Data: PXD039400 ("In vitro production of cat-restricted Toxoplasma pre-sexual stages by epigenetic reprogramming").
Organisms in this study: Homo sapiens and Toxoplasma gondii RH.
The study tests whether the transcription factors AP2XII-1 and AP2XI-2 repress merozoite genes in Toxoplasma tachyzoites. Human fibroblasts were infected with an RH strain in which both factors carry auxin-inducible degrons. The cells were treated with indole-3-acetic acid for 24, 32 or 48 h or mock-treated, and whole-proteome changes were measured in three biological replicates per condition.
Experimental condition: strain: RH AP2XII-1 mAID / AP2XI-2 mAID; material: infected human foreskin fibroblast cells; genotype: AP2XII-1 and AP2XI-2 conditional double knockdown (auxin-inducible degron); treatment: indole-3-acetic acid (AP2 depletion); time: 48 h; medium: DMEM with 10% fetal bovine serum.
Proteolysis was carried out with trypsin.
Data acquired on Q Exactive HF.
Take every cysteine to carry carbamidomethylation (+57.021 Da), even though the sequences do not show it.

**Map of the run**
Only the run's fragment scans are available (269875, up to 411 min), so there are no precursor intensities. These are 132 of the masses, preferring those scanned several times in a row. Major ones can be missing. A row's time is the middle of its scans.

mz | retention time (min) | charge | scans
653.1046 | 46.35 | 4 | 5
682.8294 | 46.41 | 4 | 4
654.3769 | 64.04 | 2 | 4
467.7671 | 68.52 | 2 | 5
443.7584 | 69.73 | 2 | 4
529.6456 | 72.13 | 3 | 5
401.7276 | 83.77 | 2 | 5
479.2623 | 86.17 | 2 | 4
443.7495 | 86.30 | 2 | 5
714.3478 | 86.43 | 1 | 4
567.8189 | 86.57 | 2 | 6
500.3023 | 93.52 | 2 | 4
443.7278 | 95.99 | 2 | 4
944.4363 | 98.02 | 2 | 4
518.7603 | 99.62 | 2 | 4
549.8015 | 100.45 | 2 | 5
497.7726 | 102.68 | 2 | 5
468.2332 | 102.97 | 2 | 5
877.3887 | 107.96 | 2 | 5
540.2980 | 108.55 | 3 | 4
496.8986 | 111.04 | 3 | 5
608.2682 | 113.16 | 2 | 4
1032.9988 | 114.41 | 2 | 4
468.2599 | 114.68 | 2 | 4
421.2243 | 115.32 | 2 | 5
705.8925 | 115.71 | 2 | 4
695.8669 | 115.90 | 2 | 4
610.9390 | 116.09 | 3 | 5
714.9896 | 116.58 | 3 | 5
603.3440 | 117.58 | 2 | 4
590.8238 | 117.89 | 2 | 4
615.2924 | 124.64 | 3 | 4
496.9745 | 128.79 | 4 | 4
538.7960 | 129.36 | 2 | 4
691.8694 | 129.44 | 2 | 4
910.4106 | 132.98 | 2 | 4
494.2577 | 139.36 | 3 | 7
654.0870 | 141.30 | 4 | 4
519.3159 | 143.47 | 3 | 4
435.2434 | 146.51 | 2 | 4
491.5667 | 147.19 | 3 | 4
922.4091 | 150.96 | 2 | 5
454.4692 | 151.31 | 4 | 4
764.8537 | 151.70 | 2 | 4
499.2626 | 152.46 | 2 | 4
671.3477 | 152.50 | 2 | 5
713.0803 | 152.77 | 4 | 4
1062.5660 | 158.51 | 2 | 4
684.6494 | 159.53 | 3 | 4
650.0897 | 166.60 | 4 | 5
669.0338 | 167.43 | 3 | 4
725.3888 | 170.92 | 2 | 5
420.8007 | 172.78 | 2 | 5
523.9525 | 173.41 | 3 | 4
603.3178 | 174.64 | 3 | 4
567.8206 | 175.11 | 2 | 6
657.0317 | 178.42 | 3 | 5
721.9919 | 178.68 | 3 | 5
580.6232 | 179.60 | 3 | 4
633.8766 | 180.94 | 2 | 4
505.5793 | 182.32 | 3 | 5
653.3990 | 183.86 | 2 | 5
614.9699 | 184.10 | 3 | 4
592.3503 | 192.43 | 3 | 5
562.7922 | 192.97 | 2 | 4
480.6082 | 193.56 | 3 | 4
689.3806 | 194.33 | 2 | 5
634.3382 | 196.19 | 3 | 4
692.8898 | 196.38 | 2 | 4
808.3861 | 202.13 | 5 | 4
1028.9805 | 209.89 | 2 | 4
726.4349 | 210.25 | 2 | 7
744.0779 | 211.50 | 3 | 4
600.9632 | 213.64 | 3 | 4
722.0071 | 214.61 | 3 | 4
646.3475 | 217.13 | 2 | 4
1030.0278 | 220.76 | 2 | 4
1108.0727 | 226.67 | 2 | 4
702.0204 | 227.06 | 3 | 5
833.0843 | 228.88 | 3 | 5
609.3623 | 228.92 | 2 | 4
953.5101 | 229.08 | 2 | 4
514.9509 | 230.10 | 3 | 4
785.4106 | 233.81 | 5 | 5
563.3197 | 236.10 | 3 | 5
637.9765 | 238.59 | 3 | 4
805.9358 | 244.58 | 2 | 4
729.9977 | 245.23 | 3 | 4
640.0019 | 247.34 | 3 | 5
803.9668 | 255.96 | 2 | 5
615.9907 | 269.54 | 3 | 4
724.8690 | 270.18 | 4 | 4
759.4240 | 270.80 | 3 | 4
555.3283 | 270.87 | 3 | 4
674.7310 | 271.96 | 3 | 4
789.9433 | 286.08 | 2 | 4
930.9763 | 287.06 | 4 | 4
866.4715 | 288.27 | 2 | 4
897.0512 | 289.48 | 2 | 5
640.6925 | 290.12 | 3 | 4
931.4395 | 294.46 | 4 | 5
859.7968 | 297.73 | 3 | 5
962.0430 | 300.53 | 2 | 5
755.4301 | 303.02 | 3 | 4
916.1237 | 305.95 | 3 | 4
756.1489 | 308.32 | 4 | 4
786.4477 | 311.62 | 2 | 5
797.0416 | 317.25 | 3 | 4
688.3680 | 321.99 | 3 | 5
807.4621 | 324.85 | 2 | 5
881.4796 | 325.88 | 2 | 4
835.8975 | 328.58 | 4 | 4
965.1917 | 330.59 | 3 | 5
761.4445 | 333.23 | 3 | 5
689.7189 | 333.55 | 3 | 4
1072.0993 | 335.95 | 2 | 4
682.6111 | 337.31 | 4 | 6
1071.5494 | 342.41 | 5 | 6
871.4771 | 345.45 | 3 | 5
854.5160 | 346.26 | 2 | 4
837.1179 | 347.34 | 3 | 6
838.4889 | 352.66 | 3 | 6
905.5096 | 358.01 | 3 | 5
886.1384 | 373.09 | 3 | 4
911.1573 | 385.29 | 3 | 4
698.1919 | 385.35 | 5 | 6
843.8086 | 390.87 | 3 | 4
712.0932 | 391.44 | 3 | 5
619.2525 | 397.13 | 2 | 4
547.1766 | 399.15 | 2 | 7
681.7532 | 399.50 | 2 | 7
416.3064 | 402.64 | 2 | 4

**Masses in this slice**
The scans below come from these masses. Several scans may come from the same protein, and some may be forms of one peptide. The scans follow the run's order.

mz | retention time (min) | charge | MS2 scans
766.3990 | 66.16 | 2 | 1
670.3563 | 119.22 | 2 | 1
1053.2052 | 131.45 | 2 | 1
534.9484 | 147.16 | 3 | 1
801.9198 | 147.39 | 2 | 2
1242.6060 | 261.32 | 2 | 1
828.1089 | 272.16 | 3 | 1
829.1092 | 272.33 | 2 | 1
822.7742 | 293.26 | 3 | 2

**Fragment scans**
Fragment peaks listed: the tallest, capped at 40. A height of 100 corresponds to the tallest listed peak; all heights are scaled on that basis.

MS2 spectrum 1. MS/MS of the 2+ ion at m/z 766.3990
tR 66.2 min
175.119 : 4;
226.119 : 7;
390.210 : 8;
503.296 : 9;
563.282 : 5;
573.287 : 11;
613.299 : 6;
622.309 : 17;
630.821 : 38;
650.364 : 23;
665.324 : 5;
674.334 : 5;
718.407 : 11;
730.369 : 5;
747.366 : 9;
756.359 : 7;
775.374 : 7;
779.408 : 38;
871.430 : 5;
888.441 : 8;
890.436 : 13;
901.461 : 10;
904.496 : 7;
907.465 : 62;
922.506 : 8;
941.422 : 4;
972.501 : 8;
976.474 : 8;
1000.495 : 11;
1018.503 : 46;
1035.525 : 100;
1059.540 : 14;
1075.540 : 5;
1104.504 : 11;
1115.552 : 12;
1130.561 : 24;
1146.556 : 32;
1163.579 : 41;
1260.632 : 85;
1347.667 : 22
Fragment annotation: 175.119: y(1), 226.119: internal PQ, 390.210: y(3), 503.296: y(4), 573.287: y(9)-H2O++, 622.309: y(10)-NH3++, 630.821: y(10)++, 650.364: y(5), 674.334: y(11)++, 779.408: y(6), 890.436: y(7)-NH3, 907.465: y(7), 1018.503: y(8)-NH3, 1035.525: y(8), 1146.556: y(9)-NH3, 1163.579: y(9), 1260.632: y(10), 1347.667: y(11)
Suggested sequence: ALSPQQQEFLQSR, 99%
From: Ubiquitin carboxyl-terminal hydrolase family 2 protein (TGRH88_014170, A0A7J6KAF6, Toxoplasma gondii)

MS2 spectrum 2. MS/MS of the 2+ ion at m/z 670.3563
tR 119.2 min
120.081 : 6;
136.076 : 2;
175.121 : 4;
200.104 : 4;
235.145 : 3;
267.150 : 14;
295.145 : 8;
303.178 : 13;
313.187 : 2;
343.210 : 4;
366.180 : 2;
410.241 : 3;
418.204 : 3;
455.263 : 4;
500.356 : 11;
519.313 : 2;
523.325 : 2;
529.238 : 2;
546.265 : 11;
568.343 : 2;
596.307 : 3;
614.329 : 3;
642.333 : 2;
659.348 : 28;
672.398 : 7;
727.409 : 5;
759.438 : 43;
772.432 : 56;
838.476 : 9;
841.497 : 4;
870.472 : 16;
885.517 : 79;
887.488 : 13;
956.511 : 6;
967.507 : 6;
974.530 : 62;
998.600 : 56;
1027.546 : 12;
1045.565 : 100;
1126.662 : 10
Fragment annotation: 120.081: Imm-F, 175.121: y(1), 267.150: a(2), 295.145: b(2), 366.180: b(3), 500.356: y(4), 672.398: y(6), 759.438: y(7), 870.472: y(8)-NH3, 887.488: y(8), 956.511: y(9)-H2O, 974.530: y(9), 1027.546: y(10)-H2O, 1045.565: y(10)
Suggested sequence: FFASQSGDLVLR, 99%
From: Ubiquitin carboxyl-terminal hydrolase family 2 protein (TGRH88_014170, A0A7J6KAF6, Toxoplasma gondii)
Likely interfering peptide: AAAQLLLLQDQR, charge 2, m/z 670.39; its peaks: 303.178: y(2), 418.204: y(3), 455.263: b(5), 546.265: y(4), 568.343: b(6), 659.348: y(5), 772.432: y(6), 885.517: y(7), 998.600: y(8), 1126.662: y(9)

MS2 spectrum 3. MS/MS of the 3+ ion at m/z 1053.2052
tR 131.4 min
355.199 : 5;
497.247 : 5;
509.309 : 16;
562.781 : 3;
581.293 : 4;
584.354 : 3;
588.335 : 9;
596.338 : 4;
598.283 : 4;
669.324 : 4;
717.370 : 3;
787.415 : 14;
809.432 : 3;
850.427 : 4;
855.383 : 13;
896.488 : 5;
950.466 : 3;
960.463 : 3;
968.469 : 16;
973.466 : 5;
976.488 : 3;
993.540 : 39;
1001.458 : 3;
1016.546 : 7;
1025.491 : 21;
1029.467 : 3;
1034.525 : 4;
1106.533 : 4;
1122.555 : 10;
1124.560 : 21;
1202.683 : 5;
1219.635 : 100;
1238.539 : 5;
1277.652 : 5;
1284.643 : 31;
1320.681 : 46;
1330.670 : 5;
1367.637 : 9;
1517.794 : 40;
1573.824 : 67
Fragment annotation: 355.199: internal PGVT, 509.309: y(5), 581.293: internal PGVTPE, 596.338: y(6), 598.283: b(7), 669.324: b(8), 787.415: y(17)++, 855.383: b(10), 896.488: y(10), 950.466: b(11)-H2O, 968.469: b(11), 993.540: y(11), 1025.491: b(12), 1124.560: b(13), 1219.635: y(13), 1320.681: y(14), 1367.637: b(15)-H2O, 1573.824: y(17)
Suggested sequence: APEAGATAGELGVCTPVPGVTPEPSGGVSPPAPK at M+3, 90%
From: Ubiquitin carboxyl-terminal hydrolase family 2 protein (TGRH88_014170, A0A7J6KAF6, Toxoplasma gondii)

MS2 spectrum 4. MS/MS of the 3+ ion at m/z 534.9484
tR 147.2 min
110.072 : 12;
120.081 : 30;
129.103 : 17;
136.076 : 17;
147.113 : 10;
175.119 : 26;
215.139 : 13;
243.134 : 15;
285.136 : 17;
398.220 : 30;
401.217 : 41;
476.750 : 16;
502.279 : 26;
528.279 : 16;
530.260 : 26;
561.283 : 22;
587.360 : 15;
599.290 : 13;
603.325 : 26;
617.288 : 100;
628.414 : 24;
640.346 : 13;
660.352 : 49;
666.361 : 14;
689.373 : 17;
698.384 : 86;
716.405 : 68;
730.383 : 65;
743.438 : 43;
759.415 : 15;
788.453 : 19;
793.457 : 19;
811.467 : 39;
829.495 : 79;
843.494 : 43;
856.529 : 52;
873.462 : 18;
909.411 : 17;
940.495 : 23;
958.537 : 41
Fragment annotation: 110.072: Imm-H, 120.081: Imm-F, 136.076: Imm-Y, 175.119: y(1), 285.136: b(2), 398.220: b(3), 401.217: y(3), 528.279: b(9)-H2O++, 530.260: y(4), 561.283: b(4), 599.290: y(5)-H2O, 617.288: y(5), 660.352: b(5), 730.383: y(6), 759.415: b(6), 873.462: b(7)
Suggested sequence: FHIYVVNLSEPER, 99%
From: Ubiquitin carboxyl-terminal hydrolase family 2 protein (TGRH88_014170, A0A7J6KAF6, Toxoplasma gondii)

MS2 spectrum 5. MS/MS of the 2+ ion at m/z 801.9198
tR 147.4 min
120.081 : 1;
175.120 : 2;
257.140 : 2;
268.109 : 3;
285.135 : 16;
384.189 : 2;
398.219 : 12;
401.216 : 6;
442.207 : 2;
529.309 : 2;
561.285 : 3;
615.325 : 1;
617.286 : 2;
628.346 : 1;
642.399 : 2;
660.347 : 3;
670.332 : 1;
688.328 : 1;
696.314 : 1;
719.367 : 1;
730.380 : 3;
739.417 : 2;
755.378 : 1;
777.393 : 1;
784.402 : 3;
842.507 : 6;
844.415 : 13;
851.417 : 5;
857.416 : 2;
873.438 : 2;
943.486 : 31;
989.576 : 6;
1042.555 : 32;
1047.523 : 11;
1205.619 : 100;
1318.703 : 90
The same neutral mass as scan 4, in a different charge state and at about the same time. Recurring here: that scan's b(2), b(3), b(4), b(5), y(1), y(3), y(5) and y(6).
Fragment annotation: 120.081: Imm-F, 175.120: y(1), 257.140: a(2), 285.135: b(2), 384.189: y(3)-NH3, 398.219: b(3), 401.216: y(3), 561.285: b(4), 617.286: y(5), 660.347: b(5), 730.380: y(6), 844.415: y(7), 943.486: y(8), 1042.555: y(9), 1205.619: y(10), 1318.703: y(11)
Suggested sequence: FHIYVVNLSEPER, 99%
From: Ubiquitin carboxyl-terminal hydrolase family 2 protein (TGRH88_014170, A0A7J6KAF6, Toxoplasma gondii)

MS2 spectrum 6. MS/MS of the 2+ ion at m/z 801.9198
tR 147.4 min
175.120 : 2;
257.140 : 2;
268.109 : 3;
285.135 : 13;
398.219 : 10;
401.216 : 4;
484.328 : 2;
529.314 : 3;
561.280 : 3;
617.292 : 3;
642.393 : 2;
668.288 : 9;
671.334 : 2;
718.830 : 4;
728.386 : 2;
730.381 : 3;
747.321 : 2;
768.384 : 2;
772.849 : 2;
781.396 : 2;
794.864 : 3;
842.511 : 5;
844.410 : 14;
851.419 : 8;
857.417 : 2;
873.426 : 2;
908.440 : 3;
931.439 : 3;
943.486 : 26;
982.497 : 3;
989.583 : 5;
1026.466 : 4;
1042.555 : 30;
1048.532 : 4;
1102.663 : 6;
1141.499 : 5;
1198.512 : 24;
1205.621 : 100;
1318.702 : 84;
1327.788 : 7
The same precursor as scan 5 and at about the same time. The peaks in common include scan 5's y(3), y(5), y(6), y(7), y(8), y(9), y(10) and y(11).
Fragment annotation: 175.120: y(1), 257.140: a(2), 285.135: b(2), 398.219: b(3), 401.216: y(3), 561.280: b(4), 617.292: y(5), 728.386: y(12)++, 730.381: y(6), 844.410: y(7), 943.486: y(8), 1042.555: y(9), 1205.621: y(10), 1318.702: y(11)
Suggested sequence: FHIYVVNLSEPER, 99%
From: Ubiquitin carboxyl-terminal hydrolase family 2 protein (TGRH88_014170, A0A7J6KAF6, Toxoplasma gondii)

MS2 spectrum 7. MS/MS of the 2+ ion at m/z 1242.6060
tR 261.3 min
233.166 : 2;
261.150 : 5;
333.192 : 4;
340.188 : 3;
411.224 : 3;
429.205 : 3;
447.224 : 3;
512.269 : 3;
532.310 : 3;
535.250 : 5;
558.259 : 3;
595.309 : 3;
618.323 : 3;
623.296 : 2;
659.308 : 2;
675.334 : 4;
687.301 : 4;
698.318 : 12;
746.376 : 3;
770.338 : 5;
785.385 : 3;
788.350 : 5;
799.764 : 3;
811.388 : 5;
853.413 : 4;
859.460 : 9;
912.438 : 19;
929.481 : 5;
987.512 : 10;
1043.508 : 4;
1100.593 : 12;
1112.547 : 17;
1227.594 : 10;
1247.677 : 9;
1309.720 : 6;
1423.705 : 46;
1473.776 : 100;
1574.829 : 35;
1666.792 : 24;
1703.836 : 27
Fragment annotation: 233.166: a(2), 333.192: y(2), 447.224: b(4), 512.269: internal PVDSL, 535.250: y(4), 698.318: y(5), 811.388: y(6), 912.438: y(7), 1112.547: y(9), 1227.594: y(10), 1423.705: y(12), 1666.792: y(15)
Suggested sequence: FLEGLEEGDAPVDSLTLYSDWK, 90%
From: Ubiquitin carboxyl-terminal hydrolase family 2 protein (TGRH88_014170, A0A7J6KAF6, Toxoplasma gondii)

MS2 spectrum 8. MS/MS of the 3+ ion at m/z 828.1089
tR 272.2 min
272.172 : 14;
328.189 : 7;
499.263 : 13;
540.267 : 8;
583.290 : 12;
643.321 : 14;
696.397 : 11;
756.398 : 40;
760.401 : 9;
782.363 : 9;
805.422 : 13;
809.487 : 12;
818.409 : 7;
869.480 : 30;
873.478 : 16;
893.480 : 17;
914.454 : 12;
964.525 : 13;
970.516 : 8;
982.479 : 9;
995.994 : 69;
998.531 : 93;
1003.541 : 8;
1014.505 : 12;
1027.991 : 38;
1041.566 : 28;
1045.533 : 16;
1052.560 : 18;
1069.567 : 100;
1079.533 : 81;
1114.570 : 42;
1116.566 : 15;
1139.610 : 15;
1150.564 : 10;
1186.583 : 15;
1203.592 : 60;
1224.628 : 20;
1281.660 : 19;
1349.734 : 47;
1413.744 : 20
Fragment annotation: 272.172: y(2), 499.263: b(4), 643.321: b(6), 756.398: b(7), 760.401: y(6), 805.422: b(15)++, 809.487: y(7)-CH4SO, 869.480: b(8), 873.478: y(7), 998.531: b(9), 1041.566: a(10), 1069.567: b(10), 1116.566: y(9), 1139.610: y(10)-CH4SO, 1186.583: y(10)-NH3, 1203.592: y(10), 1413.744: y(12)
Suggested sequence: RLNDGSLLEAPLSNELEM(ox)VIPR, 99%
From: Ubiquitin carboxyl-terminal hydrolase family 2 protein (TGRH88_014170, A0A7J6KAF6, Toxoplasma gondii)

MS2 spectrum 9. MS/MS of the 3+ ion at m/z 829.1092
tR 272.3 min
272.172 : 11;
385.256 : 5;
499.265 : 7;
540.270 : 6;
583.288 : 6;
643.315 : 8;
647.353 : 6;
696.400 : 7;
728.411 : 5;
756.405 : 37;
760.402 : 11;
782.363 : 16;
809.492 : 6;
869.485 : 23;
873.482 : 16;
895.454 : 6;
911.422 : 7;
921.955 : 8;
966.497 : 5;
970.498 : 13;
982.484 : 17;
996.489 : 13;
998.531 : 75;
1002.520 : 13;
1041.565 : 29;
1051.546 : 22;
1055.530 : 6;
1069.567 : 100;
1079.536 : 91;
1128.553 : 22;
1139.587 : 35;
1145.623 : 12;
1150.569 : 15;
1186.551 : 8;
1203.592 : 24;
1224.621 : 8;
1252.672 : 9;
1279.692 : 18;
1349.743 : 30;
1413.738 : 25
Fragment annotation: 272.172: y(2), 385.256: y(3), 499.265: b(4), 643.315: b(6), 696.400: y(6)-CH4SO, 756.405: b(7), 760.402: y(6), 809.492: y(7)-CH4SO, 869.485: b(8), 873.482: y(7), 998.531: b(9), 1002.520: y(8), 1041.565: a(10), 1051.546: b(10)-H2O, 1069.567: b(10), 1203.592: y(10), 1279.692: b(12), 1349.743: y(12)-CH4SO, 1413.738: y(12)
Suggested sequence: RLNDGSLLEAPLSNELEM(ox)VIPR at M+3, 99%
From: Ubiquitin carboxyl-terminal hydrolase family 2 protein (TGRH88_014170, A0A7J6KAF6, Toxoplasma gondii)

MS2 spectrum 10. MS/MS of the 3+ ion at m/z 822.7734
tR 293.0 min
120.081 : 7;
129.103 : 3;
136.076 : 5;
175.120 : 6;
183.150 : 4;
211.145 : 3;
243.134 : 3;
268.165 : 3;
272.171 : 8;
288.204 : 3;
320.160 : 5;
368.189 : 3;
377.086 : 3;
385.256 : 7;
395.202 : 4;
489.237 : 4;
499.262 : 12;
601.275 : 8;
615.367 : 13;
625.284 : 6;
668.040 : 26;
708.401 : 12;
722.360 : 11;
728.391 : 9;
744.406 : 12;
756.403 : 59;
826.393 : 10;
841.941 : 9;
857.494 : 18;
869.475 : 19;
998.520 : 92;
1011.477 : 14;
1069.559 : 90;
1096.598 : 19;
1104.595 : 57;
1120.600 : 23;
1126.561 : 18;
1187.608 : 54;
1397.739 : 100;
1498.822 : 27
Against scan 8, this peptide measures about 16.01 Da lighter. The peaks in common include scan 8's b(4), b(7), b(8), b(9), b(10) and y(2). Shifted by that mass: that scan's y(6) to 744.406, y(10) to 1187.608, y(12) to 1397.739.
Fragment annotation: 175.120: y(1), 183.150: internal PL-CO, 211.145: internal PL, 243.134: internal LE, 272.171: y(2), 385.256: y(3), 499.262: b(4), 615.367: y(5), 744.406: y(6), 756.403: b(7), 857.494: y(7), 869.475: b(8), 998.520: b(9), 1069.559: b(10), 1187.608: y(10), 1397.739: y(12)
Suggested sequence: RLNDGSLLEAPLSNELEMVIPR, 99%
From: Ubiquitin carboxyl-terminal hydrolase family 2 protein (TGRH88_014170, A0A7J6KAF6, Toxoplasma gondii)

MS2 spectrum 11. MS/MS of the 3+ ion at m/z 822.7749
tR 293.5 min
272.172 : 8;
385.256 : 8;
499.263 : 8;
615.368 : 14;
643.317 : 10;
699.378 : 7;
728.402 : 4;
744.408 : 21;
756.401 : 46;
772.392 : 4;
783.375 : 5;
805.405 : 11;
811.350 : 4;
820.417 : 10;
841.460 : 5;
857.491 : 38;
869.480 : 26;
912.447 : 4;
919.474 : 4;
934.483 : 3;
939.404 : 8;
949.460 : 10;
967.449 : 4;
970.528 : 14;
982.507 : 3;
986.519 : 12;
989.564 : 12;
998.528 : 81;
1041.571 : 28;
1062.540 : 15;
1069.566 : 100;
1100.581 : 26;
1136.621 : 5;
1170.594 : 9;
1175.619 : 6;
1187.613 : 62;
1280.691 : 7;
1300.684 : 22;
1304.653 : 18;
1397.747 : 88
Same precursor as scan 10. Recurring here: that scan's b(10), y(2), y(3), y(5), y(6), y(7), y(10) and y(12).
Fragment annotation: 272.172: y(2), 385.256: y(3), 499.263: b(4), 615.368: y(5), 643.317: b(6), 699.378: y(12)++, 728.402: a(7), 744.408: y(6), 756.401: b(7), 857.491: y(7), 869.480: b(8), 970.528: a(9), 998.528: b(9), 1041.571: a(10), 1069.566: b(10), 1100.581: y(9), 1170.594: y(10)-NH3, 1187.613: y(10), 1300.684: y(11), 1397.747: y(12)
Suggested sequence: RLNDGSLLEAPLSNELEMVIPR, 99%
From: Ubiquitin carboxyl-terminal hydrolase family 2 protein (TGRH88_014170, A0A7J6KAF6, Toxoplasma gondii)

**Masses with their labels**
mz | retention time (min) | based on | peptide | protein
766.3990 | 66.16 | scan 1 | ALSPQQQEFLQSR | Ubiquitin carboxyl-terminal hydrolase family 2 protein (A0A7J6KAF6)
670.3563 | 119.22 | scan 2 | FFASQSGDLVLR | Ubiquitin carboxyl-terminal hydrolase family 2 protein (A0A7J6KAF6)
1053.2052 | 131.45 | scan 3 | APEAGATAGELGVCTPVPGVTPEPSGGVSPPAPK at M+3 | Ubiquitin carboxyl-terminal hydrolase family 2 protein (A0A7J6KAF6)
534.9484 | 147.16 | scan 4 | FHIYVVNLSEPER | Ubiquitin carboxyl-terminal hydrolase family 2 protein (A0A7J6KAF6)
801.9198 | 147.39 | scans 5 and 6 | FHIYVVNLSEPER | Ubiquitin carboxyl-terminal hydrolase family 2 protein (A0A7J6KAF6)
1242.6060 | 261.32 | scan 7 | FLEGLEEGDAPVDSLTLYSDWK | Ubiquitin carboxyl-terminal hydrolase family 2 protein (A0A7J6KAF6)
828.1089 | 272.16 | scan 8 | RLNDGSLLEAPLSNELEM(ox)VIPR | Ubiquitin carboxyl-terminal hydrolase family 2 protein (A0A7J6KAF6)
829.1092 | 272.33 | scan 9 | RLNDGSLLEAPLSNELEM(ox)VIPR at M+3 | Ubiquitin carboxyl-terminal hydrolase family 2 protein (A0A7J6KAF6)
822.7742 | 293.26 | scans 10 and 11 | RLNDGSLLEAPLSNELEMVIPR | Ubiquitin carboxyl-terminal hydrolase family 2 protein (A0A7J6KAF6)

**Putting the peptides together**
- Scans 1, 2, 3, 4, 5, 6, 7, 8, 9, 10 and 11: 6 peptides of Ubiquitin carboxyl-terminal hydrolase family 2 protein (TGRH88_014170, A0A7J6KAF6, Toxoplasma gondii). These scans cover residues 202-235, 246-267, 272-293, 329-341, 367-379 and 412-423 of its 2291 residues.